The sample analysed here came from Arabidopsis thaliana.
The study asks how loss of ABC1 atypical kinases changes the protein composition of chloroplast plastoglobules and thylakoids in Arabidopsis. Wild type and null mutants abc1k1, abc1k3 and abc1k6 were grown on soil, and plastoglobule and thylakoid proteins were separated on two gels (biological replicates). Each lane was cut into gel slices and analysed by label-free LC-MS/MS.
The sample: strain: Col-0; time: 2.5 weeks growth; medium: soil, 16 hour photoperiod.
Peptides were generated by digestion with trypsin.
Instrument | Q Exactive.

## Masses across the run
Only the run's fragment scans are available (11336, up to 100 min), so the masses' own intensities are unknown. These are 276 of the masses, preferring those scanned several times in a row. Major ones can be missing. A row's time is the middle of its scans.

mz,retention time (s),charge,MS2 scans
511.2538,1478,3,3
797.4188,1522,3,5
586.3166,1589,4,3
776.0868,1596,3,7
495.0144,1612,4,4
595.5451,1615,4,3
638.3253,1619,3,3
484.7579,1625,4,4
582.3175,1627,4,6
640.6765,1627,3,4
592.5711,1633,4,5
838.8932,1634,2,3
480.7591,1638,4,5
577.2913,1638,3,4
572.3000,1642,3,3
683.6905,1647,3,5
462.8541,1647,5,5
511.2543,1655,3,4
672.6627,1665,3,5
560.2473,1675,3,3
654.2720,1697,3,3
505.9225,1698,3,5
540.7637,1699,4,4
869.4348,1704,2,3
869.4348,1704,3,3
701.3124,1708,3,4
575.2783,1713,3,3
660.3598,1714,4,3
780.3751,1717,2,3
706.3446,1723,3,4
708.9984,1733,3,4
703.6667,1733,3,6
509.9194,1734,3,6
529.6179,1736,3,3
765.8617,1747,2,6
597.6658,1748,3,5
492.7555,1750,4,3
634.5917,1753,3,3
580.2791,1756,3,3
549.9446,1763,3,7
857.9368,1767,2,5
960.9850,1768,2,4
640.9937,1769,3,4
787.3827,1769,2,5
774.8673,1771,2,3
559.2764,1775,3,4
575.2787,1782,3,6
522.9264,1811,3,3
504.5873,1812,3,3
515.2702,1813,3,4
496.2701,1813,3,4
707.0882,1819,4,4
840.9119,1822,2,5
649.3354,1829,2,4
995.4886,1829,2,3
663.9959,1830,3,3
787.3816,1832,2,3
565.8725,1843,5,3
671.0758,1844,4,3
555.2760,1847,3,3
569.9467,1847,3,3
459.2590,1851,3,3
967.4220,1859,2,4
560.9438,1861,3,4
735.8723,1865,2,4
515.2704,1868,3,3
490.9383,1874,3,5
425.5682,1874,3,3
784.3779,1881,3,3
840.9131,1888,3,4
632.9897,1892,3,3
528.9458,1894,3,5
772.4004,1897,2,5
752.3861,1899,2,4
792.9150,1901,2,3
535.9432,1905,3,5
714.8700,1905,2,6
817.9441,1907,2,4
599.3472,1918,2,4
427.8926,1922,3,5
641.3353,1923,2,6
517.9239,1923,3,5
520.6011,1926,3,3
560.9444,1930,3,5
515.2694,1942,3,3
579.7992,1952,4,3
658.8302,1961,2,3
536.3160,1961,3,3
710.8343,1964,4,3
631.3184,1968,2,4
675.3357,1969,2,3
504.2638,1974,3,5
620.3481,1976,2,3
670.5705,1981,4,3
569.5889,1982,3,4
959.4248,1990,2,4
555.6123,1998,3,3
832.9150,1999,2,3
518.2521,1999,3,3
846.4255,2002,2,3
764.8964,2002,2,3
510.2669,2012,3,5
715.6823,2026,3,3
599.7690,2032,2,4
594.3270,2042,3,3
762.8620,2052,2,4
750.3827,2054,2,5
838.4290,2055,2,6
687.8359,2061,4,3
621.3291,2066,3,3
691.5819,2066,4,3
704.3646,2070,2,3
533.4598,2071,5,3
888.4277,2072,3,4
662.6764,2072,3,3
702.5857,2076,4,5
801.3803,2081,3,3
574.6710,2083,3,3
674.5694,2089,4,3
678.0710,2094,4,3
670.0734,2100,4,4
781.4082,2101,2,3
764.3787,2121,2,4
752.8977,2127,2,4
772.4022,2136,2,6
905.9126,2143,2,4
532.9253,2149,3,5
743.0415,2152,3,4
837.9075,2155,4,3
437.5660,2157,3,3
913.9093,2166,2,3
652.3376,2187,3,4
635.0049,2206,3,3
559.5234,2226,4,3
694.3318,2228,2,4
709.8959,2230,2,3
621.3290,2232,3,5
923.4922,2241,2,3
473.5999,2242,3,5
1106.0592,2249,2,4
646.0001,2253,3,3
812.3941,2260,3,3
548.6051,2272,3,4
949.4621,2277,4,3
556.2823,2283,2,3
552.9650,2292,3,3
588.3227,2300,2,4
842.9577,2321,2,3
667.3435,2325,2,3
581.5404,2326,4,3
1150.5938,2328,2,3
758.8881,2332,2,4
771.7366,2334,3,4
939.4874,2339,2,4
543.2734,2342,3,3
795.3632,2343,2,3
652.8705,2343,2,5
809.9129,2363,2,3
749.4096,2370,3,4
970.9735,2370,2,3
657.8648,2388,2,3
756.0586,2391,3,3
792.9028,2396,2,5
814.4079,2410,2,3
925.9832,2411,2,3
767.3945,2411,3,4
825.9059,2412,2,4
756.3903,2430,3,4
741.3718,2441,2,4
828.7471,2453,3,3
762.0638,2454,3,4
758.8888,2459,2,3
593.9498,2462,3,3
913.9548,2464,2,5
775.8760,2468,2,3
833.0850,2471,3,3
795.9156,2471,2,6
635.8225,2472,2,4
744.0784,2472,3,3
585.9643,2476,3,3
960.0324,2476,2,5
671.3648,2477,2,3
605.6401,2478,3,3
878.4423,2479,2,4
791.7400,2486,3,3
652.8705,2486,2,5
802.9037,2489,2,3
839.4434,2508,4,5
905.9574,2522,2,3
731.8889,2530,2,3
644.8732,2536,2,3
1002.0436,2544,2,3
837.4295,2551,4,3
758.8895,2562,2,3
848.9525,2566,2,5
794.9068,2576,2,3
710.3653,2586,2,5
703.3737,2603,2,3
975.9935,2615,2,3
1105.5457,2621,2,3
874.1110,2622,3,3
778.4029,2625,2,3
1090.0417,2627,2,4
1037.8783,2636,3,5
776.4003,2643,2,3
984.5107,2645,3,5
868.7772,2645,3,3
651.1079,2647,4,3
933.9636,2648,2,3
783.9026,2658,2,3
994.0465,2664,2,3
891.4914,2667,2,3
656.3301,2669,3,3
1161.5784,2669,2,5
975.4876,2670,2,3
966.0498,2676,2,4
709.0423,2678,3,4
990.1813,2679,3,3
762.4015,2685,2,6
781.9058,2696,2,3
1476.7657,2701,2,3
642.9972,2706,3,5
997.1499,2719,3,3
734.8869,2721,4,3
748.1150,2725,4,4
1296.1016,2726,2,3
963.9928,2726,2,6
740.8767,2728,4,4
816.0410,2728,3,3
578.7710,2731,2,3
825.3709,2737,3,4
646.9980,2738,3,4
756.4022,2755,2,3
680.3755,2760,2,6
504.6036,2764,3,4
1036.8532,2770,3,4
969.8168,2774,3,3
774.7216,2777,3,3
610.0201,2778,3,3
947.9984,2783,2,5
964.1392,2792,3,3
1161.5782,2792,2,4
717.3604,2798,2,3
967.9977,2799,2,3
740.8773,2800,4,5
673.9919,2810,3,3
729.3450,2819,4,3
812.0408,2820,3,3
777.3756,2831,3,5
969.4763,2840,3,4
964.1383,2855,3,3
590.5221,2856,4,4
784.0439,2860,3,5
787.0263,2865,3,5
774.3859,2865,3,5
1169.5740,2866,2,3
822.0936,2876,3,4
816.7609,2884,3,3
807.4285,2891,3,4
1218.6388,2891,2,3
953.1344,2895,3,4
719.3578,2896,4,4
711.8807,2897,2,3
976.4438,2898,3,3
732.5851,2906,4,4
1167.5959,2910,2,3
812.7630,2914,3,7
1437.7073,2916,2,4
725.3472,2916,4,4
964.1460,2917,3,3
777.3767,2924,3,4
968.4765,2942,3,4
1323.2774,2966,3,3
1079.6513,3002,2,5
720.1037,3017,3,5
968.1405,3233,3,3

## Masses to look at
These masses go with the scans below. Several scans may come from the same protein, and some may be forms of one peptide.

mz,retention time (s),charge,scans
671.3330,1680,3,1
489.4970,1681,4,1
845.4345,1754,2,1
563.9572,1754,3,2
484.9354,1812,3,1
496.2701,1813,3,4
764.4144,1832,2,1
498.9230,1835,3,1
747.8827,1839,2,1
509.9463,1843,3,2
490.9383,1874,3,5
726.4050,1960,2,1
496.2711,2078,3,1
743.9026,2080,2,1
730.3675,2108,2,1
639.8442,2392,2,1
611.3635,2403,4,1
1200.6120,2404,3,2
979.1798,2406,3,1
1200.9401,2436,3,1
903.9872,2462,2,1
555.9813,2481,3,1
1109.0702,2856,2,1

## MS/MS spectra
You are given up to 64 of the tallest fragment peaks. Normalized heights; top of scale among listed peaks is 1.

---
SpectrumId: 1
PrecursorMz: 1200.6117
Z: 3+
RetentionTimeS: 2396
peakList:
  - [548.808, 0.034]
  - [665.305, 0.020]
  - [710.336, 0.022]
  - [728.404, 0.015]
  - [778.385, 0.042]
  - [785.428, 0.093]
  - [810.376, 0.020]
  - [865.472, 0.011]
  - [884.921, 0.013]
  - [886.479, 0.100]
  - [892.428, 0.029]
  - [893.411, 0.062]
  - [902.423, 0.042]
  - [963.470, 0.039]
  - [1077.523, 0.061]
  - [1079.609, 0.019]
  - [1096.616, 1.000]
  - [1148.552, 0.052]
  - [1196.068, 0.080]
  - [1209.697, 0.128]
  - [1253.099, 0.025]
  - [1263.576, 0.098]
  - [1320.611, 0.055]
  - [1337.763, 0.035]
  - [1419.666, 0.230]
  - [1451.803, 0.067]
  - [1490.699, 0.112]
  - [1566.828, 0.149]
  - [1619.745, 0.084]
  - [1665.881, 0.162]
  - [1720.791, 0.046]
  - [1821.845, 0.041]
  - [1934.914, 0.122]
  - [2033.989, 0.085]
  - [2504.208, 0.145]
Call: HAGDLGNINANADGVAETTIVDNQIPLTGPNSVVGR (high, 99%)
Explained peaks:
y11 2+: 548.81
b7: 665.31
b15 2+: 710.34
y7: 728.40
b8: 778.39
y8: 785.43
b17 2+: 810.38
y9: 886.48
b9: 892.43
b19-H2O 2+: 902.42
b10: 963.47
b11: 1077.52
y11: 1096.62
b12: 1148.55
b24 2+: 1196.07
y12: 1209.70
b13: 1263.58
b14: 1320.61
y13: 1337.76
b15: 1419.67
y14: 1451.80
b16: 1490.70
y15: 1566.83
b17: 1619.75
y16: 1665.88
b18: 1720.79
b19: 1821.85
b20: 1934.91
b21: 2033.99
b25: 2504.21

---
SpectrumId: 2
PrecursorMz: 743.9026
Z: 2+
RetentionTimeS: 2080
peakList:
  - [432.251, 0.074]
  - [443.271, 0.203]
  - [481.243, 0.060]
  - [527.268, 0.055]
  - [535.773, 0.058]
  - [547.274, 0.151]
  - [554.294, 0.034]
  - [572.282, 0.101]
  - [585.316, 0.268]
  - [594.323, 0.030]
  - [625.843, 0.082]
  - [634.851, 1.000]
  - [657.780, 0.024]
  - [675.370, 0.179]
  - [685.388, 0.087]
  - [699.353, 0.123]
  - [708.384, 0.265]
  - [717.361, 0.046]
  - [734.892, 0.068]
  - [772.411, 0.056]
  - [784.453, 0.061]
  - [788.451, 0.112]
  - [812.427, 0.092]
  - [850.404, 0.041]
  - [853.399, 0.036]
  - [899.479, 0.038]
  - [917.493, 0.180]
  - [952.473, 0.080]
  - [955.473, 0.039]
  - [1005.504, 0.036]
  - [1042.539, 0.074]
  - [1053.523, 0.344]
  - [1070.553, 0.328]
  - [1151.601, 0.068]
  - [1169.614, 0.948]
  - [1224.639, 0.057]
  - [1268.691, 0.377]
Call: AFVVH(ox)ELKDDLGK (fairly high, 90%)
Explained peaks:
y4: 432.25
int VVH(ox)E: 481.24
y9-NH3 2+: 527.27
y9 2+: 535.77
y5: 547.27
y10 2+: 585.32
y11-H2O 2+: 625.84
y11 2+: 634.85
y6: 675.37
b6: 699.35
y12 2+: 708.38
p-H2O 2+: 734.89
y7: 788.45
b7: 812.43
y8-H2O: 899.48
y8: 917.49
y9-NH3: 1053.52
y9: 1070.55
y10-H2O: 1151.60
y10: 1169.61
y11: 1268.69

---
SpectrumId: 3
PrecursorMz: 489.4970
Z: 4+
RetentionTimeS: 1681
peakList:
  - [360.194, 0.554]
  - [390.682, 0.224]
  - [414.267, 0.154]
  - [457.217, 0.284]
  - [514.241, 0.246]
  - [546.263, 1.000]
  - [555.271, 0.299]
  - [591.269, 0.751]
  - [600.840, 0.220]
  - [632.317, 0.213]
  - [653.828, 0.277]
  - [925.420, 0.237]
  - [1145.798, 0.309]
Call: DDLGKGGHELSLTTGNAGGR (low, 60%); alternatively something else (low, 40%)
Explained peaks:
y4: 360.19
b8 2+: 390.68
y5-NH3: 457.22
y6-NH3: 514.24
b11-H2O 2+: 546.26
b11 2+: 555.27
y7: 632.32
b13-NH3 2+: 653.83

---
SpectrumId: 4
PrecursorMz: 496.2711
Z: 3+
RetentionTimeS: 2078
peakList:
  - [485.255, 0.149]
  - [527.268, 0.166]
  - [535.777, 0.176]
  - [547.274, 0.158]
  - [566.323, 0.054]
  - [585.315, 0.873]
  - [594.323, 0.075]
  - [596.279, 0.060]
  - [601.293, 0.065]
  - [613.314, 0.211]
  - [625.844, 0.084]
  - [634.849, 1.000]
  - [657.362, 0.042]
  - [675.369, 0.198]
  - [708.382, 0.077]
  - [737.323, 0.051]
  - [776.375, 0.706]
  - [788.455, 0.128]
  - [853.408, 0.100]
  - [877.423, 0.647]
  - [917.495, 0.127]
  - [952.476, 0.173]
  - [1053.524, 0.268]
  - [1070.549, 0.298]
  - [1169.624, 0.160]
The same neutral mass as scan 2, at another charge and at about the same time. The peaks in common include scan 2's y7, y8, y9, y9 2+, y10, y10 2+, y11 2+ and y12 2+.
Call: AFVVH(ox)ELKDDLGK (fairly high, 90%)
Explained peaks:
y9-NH3 2+: 527.27
y9 2+: 535.78
y5: 547.27
y10 2+: 585.32
y11-H2O 2+: 625.84
y11 2+: 634.85
y6-H2O: 657.36
y6: 675.37
y12 2+: 708.38
y7: 788.46
y8: 917.50
y9-NH3: 1053.52
y9: 1070.55
y10: 1169.62

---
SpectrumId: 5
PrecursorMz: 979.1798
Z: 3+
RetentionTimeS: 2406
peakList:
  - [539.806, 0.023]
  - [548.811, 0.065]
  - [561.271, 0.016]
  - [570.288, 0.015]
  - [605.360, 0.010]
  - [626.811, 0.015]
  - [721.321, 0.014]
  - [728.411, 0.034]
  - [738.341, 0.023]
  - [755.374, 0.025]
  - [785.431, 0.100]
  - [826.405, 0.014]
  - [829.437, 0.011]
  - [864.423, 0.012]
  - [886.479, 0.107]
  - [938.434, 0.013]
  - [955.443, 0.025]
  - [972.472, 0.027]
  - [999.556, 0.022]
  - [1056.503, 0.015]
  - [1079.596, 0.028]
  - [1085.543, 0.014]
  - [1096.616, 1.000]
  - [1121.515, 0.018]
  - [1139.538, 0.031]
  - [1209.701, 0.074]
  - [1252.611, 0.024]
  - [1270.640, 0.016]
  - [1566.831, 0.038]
Against scan 1, the neutral mass is about 664.30 Da lighter. Shared peaks include that scan's y7, y8, y9, y11, y11 2+, y12 and y15. Shifted by that mass: scan 1's b15 to 755.37 (b8 here), b16 to 826.41 (b9 here), b17 to 955.44 (b10 here), b18 to 1056.50 (b11 here), b20 to 1270.64 (b13 here).
Call: INANADGVAETTIVDNQIPLTGPNSVVGR (fairly high, 90%)
Explained peaks:
y11-H2O 2+: 539.81
y11 2+: 548.81
y12 2+: 605.36
y7: 728.41
b8-NH3: 738.34
b8: 755.37
y8: 785.43
b9: 826.41
y9: 886.48
b10-NH3: 938.43
b10: 955.44
y10: 999.56
b11: 1056.50
y11-NH3: 1079.60
y11: 1096.62
b12-H2O: 1139.54
y12: 1209.70
b13-H2O: 1252.61
b13: 1270.64
y15: 1566.83

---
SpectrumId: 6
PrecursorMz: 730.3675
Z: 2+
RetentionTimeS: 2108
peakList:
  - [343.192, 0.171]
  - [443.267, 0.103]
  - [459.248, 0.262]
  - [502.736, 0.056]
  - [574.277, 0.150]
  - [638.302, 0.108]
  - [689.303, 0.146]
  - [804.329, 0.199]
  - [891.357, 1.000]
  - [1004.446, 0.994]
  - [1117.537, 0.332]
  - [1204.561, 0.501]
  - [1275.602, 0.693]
Call: AIASLLSDDDHFR (high, 99%)
Explained peaks:
y3: 459.25
y4: 574.28
y11 2+: 638.30
y5: 689.30
y6: 804.33
y7: 891.36
y8: 1004.45
y9: 1117.54
y10: 1204.56
y11: 1275.60

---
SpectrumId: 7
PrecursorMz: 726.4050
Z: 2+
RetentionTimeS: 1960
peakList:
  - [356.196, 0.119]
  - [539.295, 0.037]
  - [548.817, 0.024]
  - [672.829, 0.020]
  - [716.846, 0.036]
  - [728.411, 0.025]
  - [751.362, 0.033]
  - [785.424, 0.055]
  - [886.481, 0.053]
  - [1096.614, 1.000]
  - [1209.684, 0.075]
Against scan 5, this peptide measures about 1483.72 Da lighter. Recurring here: scan 5's y7, y8, y9, y11, y11 2+ and y12.
Call: NQIPLTGPNSVVGR (fairly high, 90%)
Explained peaks:
b3: 356.20
y11 2+: 548.82
y7: 728.41
y8: 785.42
y9: 886.48
y11: 1096.61
y12: 1209.68

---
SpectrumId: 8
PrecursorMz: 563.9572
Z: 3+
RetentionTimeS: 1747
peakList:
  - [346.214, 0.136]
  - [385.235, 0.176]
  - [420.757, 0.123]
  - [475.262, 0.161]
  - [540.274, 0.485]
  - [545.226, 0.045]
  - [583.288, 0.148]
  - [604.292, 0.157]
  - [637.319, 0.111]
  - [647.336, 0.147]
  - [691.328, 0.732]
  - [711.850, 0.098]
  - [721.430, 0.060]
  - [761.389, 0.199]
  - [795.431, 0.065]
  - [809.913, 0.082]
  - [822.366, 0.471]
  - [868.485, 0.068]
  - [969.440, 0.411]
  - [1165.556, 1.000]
Call: APVEKPVFMSEEGAAK (high, 99%)
Explained peaks:
y4: 346.21
y11 2+: 583.29
y6: 604.29
y12 2+: 647.34
y7: 691.33
y13 2+: 711.85
b7: 721.43
y14 2+: 761.39
y15 2+: 809.91
y8: 822.37
b8: 868.49
y9: 969.44
y11: 1165.56

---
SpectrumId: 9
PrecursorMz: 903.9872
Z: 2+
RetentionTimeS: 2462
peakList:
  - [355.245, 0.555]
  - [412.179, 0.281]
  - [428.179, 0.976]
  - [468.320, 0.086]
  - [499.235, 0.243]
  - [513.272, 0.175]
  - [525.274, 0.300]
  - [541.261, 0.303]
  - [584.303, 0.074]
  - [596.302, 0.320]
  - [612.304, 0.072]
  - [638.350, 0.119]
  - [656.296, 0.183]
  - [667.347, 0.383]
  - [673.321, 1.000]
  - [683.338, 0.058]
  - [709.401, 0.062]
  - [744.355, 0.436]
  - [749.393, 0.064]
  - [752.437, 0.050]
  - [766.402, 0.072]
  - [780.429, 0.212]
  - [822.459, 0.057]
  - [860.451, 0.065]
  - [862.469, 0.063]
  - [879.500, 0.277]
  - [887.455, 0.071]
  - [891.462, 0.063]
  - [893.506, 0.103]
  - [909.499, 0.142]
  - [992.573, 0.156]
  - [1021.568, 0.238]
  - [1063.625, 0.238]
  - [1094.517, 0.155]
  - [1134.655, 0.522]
Call: IIQLPQGELAAPTNDIN (fairly high, 90%)
Explained peaks:
int PTND: 428.18
b4: 468.32
int PTNDI: 541.26
int PQGELA: 596.30
y6-NH3: 656.30
y6: 673.32
y7: 744.36
b8-NH3: 862.47
b8: 879.50
b9: 992.57
b10: 1063.63
b11: 1134.66

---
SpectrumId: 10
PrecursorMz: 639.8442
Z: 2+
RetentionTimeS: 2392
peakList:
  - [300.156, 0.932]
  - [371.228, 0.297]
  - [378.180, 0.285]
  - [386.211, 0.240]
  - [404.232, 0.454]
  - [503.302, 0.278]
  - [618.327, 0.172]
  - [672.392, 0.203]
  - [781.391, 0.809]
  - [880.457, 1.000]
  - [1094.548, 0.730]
Call: LADVVYDVWAK (high, 99%)
Explained peaks:
b3: 300.16
y3: 404.23
y4: 503.30
y5: 618.33
y6: 781.39
y7: 880.46
y9: 1094.55

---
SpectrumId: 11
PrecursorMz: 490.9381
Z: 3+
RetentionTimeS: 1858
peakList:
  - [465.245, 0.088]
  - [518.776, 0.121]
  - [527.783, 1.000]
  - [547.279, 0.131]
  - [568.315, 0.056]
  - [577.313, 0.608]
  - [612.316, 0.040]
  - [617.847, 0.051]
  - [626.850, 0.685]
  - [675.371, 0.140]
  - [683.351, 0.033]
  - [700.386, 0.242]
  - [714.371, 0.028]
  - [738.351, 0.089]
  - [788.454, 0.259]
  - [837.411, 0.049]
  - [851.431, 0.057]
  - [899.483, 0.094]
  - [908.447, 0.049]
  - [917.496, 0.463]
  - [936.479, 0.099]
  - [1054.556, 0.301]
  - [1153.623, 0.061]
Compared with scan 2, this peptide measures about 16.00 Da lighter. The peaks in common include that scan's y5, y6, y7 and y8. Moved by the same mass, divided by the ion's charge: that scan's b6 to 683.35, y9 to 1054.56, y9 2+ to 527.78, y10 to 1153.62, y10 2+ to 577.31.
Call: AFVVHELKDDLGK (high, 99%)
Explained peaks:
int VVHE: 465.25
y9-H2O 2+: 518.78
y9 2+: 527.78
y5: 547.28
y10-H2O 2+: 568.32
y10 2+: 577.31
y11-H2O 2+: 617.85
y11 2+: 626.85
y6: 675.37
b6: 683.35
y12 2+: 700.39
y7: 788.45
y8-H2O: 899.48
y8: 917.50
y9: 1054.56
y10: 1153.62

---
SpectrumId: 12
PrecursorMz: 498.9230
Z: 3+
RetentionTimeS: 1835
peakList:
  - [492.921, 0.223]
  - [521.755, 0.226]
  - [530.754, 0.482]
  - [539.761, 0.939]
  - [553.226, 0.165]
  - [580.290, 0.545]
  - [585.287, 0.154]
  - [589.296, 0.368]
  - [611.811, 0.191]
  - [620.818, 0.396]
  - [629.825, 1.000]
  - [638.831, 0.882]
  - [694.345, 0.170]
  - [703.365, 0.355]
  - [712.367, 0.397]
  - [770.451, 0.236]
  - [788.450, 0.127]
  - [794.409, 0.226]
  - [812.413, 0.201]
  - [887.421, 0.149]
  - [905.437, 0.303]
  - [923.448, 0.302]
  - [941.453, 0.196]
Against scan 11, this peptide measures about 23.95 Da heavier. Moved by the same mass, divided by the ion's charge: scan 11's y7 to 812.41, y8 to 941.45, y9 2+ to 539.76, y10 2+ to 589.30, y11 2+ to 638.83.
Call: AFVVHELKDDLGK with an aluminium ion in place of three protons (+23.958 Da); the site is not settled (fairly high, 90%)
Explained peaks:
p-H2O 3+: 492.92
y9-H2O 2+: 530.75
y9 2+: 539.76
y5-H2O: 553.23
y10-H2O 2+: 580.29
y10 2+: 589.30
y11-H2O 2+: 629.83
y11 2+: 638.83
y12-H2O 2+: 703.37
y12 2+: 712.37
y7-H2O: 794.41
y7: 812.41
y8-H2O: 923.45
y8: 941.45

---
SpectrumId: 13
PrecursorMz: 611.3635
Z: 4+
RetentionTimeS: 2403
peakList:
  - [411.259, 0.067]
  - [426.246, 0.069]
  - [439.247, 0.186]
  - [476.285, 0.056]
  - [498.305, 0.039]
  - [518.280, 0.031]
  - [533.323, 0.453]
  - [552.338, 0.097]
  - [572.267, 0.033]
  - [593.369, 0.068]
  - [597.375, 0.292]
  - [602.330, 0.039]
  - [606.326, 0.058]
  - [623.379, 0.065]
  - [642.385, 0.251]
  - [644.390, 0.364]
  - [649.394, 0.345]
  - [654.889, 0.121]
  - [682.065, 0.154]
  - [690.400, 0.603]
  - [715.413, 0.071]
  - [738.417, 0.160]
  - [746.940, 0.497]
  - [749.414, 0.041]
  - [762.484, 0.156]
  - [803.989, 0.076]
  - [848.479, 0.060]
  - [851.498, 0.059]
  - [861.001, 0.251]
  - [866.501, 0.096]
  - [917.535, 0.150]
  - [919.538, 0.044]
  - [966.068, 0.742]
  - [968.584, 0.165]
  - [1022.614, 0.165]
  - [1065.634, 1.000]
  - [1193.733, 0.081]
Call: STPLLPLDILADKPPTKPLDVAK (high, 99%)
Explained peaks:
y9-NH3 2+: 476.29
y14 3+: 498.31
y10 2+: 533.32
y11 2+: 597.38
int PLDILA: 623.38
y6: 642.39
y18 3+: 644.39
int PLLPLD: 649.39
y12 2+: 654.89
y19 3+: 682.07
y13 2+: 690.40
y14-NH3 2+: 738.42
y14 2+: 746.94
y16 2+: 861.00
y17 2+: 917.54
y18 2+: 966.07
y9: 968.58
y19 2+: 1022.61
y10: 1065.63
y11: 1193.73

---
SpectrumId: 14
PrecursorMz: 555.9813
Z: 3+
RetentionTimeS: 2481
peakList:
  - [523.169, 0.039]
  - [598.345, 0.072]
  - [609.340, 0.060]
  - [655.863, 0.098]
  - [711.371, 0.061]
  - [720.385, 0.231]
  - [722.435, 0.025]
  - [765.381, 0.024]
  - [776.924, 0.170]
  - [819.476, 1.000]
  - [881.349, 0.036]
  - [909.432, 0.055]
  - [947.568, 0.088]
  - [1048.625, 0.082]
Call: ILEDFTKPLSLSFR (high, 99%)
Explained peaks:
y10 2+: 598.35
y5: 609.34
y11 2+: 655.86
y12-H2O 2+: 711.37
y12 2+: 720.39
y13 2+: 776.92
y7: 819.48
y8: 947.57
y9: 1048.63

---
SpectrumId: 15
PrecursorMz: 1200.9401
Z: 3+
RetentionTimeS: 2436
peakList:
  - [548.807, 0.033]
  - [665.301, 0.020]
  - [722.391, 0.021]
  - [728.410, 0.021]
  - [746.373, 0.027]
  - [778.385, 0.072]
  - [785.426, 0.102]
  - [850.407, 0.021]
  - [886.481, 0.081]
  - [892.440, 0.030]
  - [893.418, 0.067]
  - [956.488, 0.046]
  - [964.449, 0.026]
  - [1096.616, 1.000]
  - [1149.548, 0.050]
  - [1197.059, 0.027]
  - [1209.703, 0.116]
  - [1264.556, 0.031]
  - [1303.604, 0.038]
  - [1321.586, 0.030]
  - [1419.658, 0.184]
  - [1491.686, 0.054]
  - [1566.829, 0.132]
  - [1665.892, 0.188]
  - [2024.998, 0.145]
Compared with scan 1, this peptide measures about 0.99 Da heavier. Shared peaks include that scan's y7, y8, y9, y11, y11 2+, y12, y15 and y16. Moved by the same mass: that scan's b9 to 893.42, b10 to 964.45, b12 to 1149.55, b13 to 1264.56, b14 to 1321.59.
Call: HAGDLGNIN(deam)ANADGVAETTIVDNQIPLTGPNSVVGR (fairly high, 85%); alternatively something else (very low, 15%)
Explained peaks:
y11 2+: 548.81
b7: 665.30
y7: 728.41
b8: 778.39
y8: 785.43
y9: 886.48
b9: 893.42
b10: 964.45
y11: 1096.62
b12: 1149.55
y12: 1209.70
b13: 1264.56
b14: 1321.59
b16: 1491.69
y15: 1566.83
y16: 1665.89

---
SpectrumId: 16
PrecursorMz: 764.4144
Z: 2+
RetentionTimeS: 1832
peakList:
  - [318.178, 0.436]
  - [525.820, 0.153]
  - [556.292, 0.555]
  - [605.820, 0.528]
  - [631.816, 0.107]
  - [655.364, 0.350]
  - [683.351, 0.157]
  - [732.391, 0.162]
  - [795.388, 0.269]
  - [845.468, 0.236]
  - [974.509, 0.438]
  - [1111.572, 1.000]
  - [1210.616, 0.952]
Relative to scan 11, this peptide measures about 57.02 Da heavier. Recurring here: scan 11's b6. Moved by the same mass, divided by the ion's charge: that scan's y6 to 732.39, y7 to 845.47, y8 to 974.51, y9 to 1111.57, y9 2+ to 556.29.
Call: AFVVHELK(cam)DDLGK (low, 55%); alternatively AFVVHELKDDLGK(cam) (very low, 5%); alternatively something else (low, 40%)
Positional isomers that this scan does not fully resolve.
Explained peaks under the best match:
b3: 318.18
y9 2+: 556.29
y10 2+: 605.82
y11 2+: 655.36
b6: 683.35
y6: 732.39
y7: 845.47
y8: 974.51
y9: 1111.57

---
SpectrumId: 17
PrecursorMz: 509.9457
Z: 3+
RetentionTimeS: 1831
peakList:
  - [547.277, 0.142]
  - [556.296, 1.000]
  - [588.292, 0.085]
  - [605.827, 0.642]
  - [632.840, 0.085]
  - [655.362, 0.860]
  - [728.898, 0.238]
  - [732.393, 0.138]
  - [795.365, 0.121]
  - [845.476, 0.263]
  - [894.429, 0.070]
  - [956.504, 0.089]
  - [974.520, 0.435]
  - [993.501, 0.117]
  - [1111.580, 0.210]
Against scan 11, the neutral mass is about 57.02 Da heavier. The peaks in common include that scan's y5. Moved by the same mass, divided by the ion's charge: scan 11's y6 to 732.39, y7 to 845.48, y8 to 974.52, y9 to 1111.58, y9 2+ to 556.30.
Call: AFVVHELK(cam)DDLGK (medium, 75%); alternatively something else (very low, 25%)
Explained peaks:
y5: 547.28
y9 2+: 556.30
y10 2+: 605.83
y11 2+: 655.36
y12 2+: 728.90
y6: 732.39
y7: 845.48
y8-H2O: 956.50
y8: 974.52
y9: 1111.58

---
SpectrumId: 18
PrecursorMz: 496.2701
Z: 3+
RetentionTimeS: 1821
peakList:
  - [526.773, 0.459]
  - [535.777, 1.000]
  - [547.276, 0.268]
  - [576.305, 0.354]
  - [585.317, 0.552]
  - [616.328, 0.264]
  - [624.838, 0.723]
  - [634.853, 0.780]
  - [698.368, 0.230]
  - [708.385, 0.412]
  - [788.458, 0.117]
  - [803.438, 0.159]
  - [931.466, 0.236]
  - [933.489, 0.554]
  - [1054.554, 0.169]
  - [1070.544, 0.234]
The same neutral mass as scan 2, at another charge, but 4 min earlier. Recurring here: scan 2's y5, y7, y9, y9 2+, y10 2+, y11 2+ and y12 2+.
Call: AFVVH(ox)ELKDDLGK (low, 55%); alternatively something else (low, 45%)
Explained peaks:
y9-H2O 2+: 526.77
y9 2+: 535.78
y5: 547.28
y10-H2O 2+: 576.31
y10 2+: 585.32
y11 2+: 634.85
y12 2+: 708.39
y7: 788.46
y9: 1070.54

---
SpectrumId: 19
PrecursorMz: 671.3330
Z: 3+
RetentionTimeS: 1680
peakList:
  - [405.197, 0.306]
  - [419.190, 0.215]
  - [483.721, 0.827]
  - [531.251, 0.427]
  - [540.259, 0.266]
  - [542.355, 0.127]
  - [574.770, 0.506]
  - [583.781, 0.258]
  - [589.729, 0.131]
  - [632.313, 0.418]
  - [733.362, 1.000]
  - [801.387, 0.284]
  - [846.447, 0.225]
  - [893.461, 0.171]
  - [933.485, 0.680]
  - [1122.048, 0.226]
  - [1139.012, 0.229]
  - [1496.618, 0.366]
Call: DDLGKGGH(cam)ELSLTTGNAGGR (very low, 15%); alternatively DDLGK(cam)GGHELSLTTGNAGGR (very low, 15%); alternatively something else (medium, 70%)
Positional isomers that this scan does not fully resolve.
Explained peaks under the best match:
b8 2+: 419.19
b9 2+: 483.72
b10-H2O 2+: 531.25
b10 2+: 540.26
b11-H2O 2+: 574.77
b11 2+: 583.78
y7: 632.31
y8: 733.36
y9: 846.45
y10: 933.49

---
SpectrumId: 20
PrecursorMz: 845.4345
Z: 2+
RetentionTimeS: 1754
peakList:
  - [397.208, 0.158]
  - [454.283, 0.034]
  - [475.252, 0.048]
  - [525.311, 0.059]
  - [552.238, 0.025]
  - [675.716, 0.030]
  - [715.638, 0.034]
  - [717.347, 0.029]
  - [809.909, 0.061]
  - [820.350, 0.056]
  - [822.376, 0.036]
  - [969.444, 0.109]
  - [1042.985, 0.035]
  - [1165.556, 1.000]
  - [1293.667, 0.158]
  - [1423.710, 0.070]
The same neutral mass as scan 8, in a different charge state and at about the same time. Shared peaks include scan 8's y8, y9, y11 and y15 2+.
Call: APVEKPVFMSEEGAAK (fairly high, 90%)
Explained peaks:
b4: 397.21
y5: 475.25
b5: 525.31
y15 2+: 809.91
y8: 822.38
y9: 969.44
y11: 1165.56
y12: 1293.67

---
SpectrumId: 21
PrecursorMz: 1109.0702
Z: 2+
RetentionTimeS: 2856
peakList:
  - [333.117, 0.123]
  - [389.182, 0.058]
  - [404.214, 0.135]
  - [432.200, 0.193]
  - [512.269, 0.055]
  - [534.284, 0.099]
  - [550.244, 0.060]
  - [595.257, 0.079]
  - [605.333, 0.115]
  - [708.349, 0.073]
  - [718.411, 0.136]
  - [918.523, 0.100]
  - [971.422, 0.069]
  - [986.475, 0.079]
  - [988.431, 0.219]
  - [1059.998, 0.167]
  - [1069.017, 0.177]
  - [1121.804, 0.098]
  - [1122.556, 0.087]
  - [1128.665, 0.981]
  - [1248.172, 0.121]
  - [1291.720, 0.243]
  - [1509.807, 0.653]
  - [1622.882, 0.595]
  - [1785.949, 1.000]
Call: M(ox)ANVYLW(diox)YPLSIIAGGTTAK (fairly high, 90%)
Explained peaks:
b3: 333.12
y6: 534.28
b5: 595.26
y7: 605.33
b6: 708.35
y8: 718.41
y10: 918.52
y12: 1128.67
y13: 1291.72
y14: 1509.81
y15: 1622.88
y16: 1785.95

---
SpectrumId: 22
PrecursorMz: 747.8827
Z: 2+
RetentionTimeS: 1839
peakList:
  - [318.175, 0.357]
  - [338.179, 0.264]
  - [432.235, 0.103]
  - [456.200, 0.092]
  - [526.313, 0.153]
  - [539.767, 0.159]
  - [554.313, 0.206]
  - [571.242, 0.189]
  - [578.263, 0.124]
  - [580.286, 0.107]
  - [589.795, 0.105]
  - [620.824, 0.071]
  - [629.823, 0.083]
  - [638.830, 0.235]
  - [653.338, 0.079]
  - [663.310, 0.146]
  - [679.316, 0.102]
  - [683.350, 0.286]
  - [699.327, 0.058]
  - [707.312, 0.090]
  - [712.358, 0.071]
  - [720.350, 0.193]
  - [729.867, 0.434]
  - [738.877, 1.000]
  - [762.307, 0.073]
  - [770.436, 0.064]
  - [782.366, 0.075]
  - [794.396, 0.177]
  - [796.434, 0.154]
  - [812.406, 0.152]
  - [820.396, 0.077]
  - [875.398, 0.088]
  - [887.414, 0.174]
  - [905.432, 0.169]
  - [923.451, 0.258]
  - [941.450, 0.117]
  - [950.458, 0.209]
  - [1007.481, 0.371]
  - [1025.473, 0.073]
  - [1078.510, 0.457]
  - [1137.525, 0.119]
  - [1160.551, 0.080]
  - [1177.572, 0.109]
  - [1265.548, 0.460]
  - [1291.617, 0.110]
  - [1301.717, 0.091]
Same neutral mass as scan 12, at another charge and at about the same time. A modification may sit on another residue here, which would move the fragments between the two sites. Shared peaks include scan 12's y7, y8, y9 2+, y11 2+ and y12 2+.
Call: AFVVHELKDDLGK, carrying an aluminium ion in place of three protons (+23.958 Da) at an undetermined site (fairly high, 90%)
Explained peaks:
y4: 456.20
a5: 526.31
y9 2+: 539.77
b5: 554.31
y10-H2O 2+: 580.29
y11-H2O 2+: 629.82
y11 2+: 638.83
b6: 683.35
y6: 699.33
y12 2+: 712.36
p-H2O 2+: 738.88
y7-H2O: 794.40
b7: 796.43
y7: 812.41
y8-H2O: 923.45
y8: 941.45
y9: 1078.51
b10-H2O: 1160.55
y10: 1177.57
b11: 1291.62

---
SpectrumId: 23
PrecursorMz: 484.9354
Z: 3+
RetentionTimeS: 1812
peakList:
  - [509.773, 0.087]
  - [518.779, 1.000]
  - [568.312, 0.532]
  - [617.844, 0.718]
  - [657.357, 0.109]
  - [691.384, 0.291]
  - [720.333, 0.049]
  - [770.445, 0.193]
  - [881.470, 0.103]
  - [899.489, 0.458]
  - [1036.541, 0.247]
Call: AFVVHELKD(-h2o)DLGK (low, 45%); alternatively AFVVHELKDD(-h2o)LGK (low, 45%); alternatively something else (very low, 10%)
Positional isomers that this scan does not fully resolve.
Explained peaks under the best match:
y9-H2O 2+: 509.77
y9 2+: 518.78
y10 2+: 568.31
y11 2+: 617.84
y6: 657.36
y12 2+: 691.38
y7: 770.45
y8-H2O: 881.47
y8: 899.49
y9: 1036.54

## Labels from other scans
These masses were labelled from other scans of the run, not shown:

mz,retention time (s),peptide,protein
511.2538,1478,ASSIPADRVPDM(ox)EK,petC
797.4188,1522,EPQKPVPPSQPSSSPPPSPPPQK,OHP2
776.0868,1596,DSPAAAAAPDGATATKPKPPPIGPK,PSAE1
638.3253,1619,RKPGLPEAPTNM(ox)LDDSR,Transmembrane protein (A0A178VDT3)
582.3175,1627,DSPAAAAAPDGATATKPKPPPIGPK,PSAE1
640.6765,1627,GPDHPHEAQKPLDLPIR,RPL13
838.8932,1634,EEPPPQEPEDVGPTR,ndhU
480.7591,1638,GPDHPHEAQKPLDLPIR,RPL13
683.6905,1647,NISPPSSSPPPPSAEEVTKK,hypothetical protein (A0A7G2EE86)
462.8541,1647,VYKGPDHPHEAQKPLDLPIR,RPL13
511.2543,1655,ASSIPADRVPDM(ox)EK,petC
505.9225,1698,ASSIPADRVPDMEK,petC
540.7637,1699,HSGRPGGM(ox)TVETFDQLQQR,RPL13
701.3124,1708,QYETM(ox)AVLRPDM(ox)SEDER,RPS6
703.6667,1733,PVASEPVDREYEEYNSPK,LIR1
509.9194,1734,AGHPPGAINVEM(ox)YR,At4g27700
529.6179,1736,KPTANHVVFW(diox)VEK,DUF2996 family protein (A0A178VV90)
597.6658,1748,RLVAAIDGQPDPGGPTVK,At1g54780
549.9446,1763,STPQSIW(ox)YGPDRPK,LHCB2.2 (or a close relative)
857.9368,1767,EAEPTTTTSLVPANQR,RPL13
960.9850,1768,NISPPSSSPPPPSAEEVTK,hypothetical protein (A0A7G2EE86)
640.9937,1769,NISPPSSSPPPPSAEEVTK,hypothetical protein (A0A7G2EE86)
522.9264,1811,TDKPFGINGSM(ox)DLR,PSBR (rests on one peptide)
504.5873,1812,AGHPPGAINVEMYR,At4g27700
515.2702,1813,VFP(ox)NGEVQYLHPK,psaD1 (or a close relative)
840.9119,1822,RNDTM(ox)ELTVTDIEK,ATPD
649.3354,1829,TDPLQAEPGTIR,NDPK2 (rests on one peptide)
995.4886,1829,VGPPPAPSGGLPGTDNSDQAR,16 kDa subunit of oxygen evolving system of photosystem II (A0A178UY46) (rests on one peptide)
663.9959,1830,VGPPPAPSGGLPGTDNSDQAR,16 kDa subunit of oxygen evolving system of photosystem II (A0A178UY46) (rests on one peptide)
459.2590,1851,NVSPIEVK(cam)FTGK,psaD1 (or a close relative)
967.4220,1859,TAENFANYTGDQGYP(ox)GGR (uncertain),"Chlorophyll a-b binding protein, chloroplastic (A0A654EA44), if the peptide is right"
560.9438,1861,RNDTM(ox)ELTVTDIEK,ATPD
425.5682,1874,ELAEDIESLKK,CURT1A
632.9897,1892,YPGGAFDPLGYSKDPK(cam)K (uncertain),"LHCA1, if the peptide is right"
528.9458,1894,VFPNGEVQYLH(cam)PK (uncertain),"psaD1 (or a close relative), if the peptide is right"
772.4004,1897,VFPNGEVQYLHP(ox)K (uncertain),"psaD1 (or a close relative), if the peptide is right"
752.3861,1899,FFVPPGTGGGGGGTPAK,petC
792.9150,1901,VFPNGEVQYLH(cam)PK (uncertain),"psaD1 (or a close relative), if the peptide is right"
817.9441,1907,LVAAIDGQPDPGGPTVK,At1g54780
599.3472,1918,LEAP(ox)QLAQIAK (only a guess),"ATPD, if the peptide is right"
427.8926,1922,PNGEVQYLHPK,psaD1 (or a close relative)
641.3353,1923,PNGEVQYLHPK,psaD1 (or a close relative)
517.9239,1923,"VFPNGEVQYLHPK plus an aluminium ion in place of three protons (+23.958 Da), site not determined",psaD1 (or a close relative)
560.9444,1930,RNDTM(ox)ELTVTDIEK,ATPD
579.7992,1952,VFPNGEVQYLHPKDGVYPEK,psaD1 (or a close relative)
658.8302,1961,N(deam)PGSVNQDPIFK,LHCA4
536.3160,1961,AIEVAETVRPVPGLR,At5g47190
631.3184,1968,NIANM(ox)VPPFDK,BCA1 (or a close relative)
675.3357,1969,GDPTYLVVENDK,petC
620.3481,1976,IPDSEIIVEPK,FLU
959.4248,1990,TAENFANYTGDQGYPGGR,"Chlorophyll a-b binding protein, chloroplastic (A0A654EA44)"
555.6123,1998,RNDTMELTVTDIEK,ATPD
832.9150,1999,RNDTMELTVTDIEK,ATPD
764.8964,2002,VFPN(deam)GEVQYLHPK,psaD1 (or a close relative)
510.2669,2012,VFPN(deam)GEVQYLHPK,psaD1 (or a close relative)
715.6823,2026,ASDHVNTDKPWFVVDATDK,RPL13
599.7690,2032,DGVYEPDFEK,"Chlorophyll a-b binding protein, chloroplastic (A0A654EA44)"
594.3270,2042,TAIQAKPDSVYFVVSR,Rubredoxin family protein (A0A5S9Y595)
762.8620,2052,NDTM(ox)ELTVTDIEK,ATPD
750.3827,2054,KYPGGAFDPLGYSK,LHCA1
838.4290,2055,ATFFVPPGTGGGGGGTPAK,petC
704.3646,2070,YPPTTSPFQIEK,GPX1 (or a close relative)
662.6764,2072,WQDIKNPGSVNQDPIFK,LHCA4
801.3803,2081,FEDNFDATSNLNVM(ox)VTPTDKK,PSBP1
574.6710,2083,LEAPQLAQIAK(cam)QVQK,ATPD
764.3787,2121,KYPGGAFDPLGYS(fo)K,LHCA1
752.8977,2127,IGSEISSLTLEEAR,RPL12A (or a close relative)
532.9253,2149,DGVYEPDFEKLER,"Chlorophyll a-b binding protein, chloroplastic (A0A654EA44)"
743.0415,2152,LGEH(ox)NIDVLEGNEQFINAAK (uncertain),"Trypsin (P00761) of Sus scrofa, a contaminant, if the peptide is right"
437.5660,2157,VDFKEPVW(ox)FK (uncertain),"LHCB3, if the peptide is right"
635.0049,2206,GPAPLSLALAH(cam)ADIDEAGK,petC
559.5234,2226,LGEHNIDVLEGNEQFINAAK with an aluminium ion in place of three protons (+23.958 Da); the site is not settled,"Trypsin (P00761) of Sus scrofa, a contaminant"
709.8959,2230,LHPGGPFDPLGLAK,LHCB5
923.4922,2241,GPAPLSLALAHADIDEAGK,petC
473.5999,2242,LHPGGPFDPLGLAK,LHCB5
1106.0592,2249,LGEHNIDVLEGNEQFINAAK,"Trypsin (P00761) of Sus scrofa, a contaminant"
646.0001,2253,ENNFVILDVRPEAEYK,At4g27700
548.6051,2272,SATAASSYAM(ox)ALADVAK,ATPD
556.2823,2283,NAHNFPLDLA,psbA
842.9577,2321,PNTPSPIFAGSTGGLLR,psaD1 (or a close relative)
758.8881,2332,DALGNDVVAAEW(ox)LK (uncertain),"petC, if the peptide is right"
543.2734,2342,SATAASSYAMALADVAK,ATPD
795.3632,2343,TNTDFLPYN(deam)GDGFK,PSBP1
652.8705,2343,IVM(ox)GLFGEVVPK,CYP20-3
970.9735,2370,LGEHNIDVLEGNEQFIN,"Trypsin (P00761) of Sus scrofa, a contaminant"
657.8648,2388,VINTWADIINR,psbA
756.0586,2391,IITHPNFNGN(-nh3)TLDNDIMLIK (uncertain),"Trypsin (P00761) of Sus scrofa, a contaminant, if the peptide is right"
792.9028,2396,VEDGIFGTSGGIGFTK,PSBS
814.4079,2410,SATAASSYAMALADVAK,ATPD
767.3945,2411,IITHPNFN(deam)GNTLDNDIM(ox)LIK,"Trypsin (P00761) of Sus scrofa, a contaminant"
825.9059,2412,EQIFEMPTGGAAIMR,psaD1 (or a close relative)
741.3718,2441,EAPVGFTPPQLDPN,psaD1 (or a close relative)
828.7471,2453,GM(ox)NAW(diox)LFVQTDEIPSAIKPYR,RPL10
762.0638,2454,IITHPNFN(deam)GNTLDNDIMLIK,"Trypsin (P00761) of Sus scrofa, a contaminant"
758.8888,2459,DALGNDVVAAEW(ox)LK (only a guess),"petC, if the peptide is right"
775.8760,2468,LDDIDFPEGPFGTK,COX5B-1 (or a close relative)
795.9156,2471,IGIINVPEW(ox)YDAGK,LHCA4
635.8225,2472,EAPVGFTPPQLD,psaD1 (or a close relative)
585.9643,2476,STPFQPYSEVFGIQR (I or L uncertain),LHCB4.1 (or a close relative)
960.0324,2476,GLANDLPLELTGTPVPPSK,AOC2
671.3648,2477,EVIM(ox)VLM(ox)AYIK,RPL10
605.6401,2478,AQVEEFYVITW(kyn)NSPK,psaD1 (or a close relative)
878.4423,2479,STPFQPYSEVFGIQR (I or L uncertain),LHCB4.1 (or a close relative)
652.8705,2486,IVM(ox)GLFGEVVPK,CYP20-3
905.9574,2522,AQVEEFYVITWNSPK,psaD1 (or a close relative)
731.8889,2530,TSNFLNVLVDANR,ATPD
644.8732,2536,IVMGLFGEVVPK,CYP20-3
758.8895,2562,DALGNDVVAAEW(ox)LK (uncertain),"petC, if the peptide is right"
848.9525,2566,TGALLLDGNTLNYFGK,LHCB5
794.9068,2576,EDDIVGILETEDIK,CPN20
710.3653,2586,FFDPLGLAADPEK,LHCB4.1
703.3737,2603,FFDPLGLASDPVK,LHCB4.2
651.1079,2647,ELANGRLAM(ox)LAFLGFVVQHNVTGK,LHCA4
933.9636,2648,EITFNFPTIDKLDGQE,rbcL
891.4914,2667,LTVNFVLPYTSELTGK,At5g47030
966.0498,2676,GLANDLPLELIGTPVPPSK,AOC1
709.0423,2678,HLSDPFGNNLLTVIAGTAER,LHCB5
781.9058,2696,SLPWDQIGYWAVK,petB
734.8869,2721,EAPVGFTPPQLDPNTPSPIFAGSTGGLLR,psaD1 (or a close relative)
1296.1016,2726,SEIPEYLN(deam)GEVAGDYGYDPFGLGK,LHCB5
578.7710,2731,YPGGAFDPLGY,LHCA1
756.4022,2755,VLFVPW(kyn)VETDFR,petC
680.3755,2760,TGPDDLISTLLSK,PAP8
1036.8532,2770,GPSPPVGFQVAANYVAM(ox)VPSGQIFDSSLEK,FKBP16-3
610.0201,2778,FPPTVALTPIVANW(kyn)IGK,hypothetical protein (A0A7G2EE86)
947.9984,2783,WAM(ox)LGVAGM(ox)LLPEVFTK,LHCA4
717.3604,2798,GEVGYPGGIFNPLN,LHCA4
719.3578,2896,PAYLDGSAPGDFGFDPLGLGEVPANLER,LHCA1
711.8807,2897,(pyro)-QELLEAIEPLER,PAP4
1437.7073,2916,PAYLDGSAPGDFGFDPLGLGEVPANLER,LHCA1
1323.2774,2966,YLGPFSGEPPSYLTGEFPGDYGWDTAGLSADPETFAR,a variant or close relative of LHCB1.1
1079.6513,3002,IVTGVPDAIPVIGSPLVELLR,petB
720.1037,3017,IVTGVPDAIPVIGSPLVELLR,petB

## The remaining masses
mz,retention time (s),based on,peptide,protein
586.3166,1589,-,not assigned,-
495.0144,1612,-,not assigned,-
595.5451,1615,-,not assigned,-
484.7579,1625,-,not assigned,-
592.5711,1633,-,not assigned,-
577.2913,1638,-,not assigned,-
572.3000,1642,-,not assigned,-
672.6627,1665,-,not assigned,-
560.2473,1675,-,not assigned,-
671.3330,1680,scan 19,DDLGKGGH(cam)ELSLTTGNAGGR (only a guess),"CSD2, if the peptide is right"
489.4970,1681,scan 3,DDLGKGGHELSLTTGNAGGR (uncertain),"CSD2, if the peptide is right"
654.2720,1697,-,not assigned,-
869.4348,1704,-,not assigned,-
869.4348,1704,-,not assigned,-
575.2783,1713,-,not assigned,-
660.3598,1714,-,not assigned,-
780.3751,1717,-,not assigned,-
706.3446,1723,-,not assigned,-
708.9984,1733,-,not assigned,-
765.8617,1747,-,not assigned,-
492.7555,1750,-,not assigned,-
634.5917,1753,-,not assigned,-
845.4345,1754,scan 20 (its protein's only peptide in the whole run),APVEKPVFMSEEGAAK,LPA2 (rests on one peptide)
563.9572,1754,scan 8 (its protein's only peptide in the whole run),APVEKPVFMSEEGAAK,LPA2 (rests on one peptide)
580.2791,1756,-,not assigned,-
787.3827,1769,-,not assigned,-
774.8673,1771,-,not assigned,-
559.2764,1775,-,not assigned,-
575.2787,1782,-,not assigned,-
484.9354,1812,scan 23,AFVVHELKD(-h2o)DLGK (site uncertain),CSD2
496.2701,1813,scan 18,AFVVH(ox)ELKDDLGK (uncertain),"CSD2, if the peptide is right"
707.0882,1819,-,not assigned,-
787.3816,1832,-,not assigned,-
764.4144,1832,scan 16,AFVVHELK(cam)DDLGK (uncertain),"CSD2, if the peptide is right"
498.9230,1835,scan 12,"AFVVHELKDDLGK plus an aluminium ion in place of three protons (+23.958 Da), site not determined",CSD2
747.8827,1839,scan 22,AFVVHELKDDLGK + an aluminium ion in place of three protons (+23.958 Da) (site open),CSD2
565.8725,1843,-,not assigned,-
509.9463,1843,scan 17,AFVVHELK(cam)DDLGK (uncertain),"CSD2, if the peptide is right"
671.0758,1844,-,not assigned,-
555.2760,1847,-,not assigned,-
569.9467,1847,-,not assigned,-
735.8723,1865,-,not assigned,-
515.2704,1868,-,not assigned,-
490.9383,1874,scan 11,AFVVHELKDDLGK,CSD2
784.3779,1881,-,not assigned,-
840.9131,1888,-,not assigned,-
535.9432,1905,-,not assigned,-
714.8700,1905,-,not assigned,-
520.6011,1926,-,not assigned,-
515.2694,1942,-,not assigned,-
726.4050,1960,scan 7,NQIPLTGPNSVVGR,CSD2
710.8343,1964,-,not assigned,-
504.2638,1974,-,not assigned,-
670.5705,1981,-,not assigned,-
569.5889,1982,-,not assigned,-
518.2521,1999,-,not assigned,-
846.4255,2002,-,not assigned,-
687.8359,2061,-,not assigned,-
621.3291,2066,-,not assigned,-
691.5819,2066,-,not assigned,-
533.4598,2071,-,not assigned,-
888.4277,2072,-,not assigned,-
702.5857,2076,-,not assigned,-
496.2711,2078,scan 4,AFVVH(ox)ELKDDLGK,CSD2
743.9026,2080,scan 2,AFVVH(ox)ELKDDLGK,CSD2
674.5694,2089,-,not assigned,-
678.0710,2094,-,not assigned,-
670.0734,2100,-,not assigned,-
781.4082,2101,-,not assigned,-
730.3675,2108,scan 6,AIASLLSDDDHFR,"6,7-dimethyl-8-ribityllumazine synthase (Q9LHC4)"
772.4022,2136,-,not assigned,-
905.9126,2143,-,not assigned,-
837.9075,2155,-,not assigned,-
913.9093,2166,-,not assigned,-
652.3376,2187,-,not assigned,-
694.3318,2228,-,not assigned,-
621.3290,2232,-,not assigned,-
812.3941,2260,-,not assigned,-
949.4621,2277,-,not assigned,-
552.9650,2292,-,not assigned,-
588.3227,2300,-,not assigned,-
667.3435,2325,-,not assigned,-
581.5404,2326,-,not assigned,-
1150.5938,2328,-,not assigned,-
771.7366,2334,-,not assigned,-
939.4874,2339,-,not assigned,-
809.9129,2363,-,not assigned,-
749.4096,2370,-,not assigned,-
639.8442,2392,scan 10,LADVVYDVWAK,At5g50100
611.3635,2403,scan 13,STPLLPLDILADKPPTKPLDVAK,Translocon-associated protein subunit beta (A0A178UED6)
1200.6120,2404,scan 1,HAGDLGNINANADGVAETTIVDNQIPLTGPNSVVGR,CSD2
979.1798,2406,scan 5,INANADGVAETTIVDNQIPLTGPNSVVGR,CSD2
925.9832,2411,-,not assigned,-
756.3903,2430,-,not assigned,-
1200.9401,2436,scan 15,HAGDLGNIN(deam)ANADGVAETTIVDNQIPLTGPNSVVGR,CSD2
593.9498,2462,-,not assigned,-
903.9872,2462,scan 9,IIQLPQGELAAPTNDIN,atpI
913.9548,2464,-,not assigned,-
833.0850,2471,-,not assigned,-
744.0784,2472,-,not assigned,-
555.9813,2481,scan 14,ILEDFTKPLSLSFR,atpI
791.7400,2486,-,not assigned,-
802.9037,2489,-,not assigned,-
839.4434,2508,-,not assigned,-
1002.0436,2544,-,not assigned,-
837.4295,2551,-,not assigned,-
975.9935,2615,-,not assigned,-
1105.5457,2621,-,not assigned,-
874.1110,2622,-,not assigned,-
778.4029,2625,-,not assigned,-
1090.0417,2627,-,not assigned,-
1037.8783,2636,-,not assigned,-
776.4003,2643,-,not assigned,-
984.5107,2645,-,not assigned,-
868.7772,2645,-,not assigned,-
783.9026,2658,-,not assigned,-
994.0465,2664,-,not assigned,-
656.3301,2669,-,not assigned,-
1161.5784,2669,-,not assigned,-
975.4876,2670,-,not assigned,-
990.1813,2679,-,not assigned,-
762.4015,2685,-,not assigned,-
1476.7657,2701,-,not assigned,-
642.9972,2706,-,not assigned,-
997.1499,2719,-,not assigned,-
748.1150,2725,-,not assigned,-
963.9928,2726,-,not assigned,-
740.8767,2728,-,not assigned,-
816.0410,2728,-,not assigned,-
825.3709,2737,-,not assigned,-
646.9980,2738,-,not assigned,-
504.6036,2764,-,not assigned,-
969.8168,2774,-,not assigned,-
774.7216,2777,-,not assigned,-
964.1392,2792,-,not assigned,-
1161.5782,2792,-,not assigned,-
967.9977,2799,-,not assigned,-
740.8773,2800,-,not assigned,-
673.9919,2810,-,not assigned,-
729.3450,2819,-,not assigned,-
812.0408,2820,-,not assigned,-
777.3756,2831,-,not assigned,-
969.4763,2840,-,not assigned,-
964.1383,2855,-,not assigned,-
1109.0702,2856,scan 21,M(ox)ANVYLW(diox)YPLSIIAGGTTAK,HHL1
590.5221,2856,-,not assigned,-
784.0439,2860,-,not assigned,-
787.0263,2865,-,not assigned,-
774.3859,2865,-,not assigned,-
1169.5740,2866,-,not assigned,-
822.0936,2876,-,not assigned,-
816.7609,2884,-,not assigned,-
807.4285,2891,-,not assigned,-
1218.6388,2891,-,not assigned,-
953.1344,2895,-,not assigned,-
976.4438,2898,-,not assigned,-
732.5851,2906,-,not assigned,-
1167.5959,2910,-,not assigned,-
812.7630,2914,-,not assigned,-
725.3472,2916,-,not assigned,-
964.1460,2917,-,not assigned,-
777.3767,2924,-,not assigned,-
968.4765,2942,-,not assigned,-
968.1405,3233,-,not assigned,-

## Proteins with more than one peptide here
- Scans 1, 2, 4, 5, 7, 11, 12, 15, 22 and 23: 4 peptides of Superoxide dismutase [Cu-Zn] 2, chloroplastic (CSD2, O78310). These scans cover residues 142-190 of its 216 residues. Scans 3, 16, 17, 18 and 19 may belong here too.
- Scans 9 and 14: 2 peptides of ATP synthase subunit a, chloroplastic (atpI, P56758). These scans cover residues 121-137 and 178-191 of its 249 residues.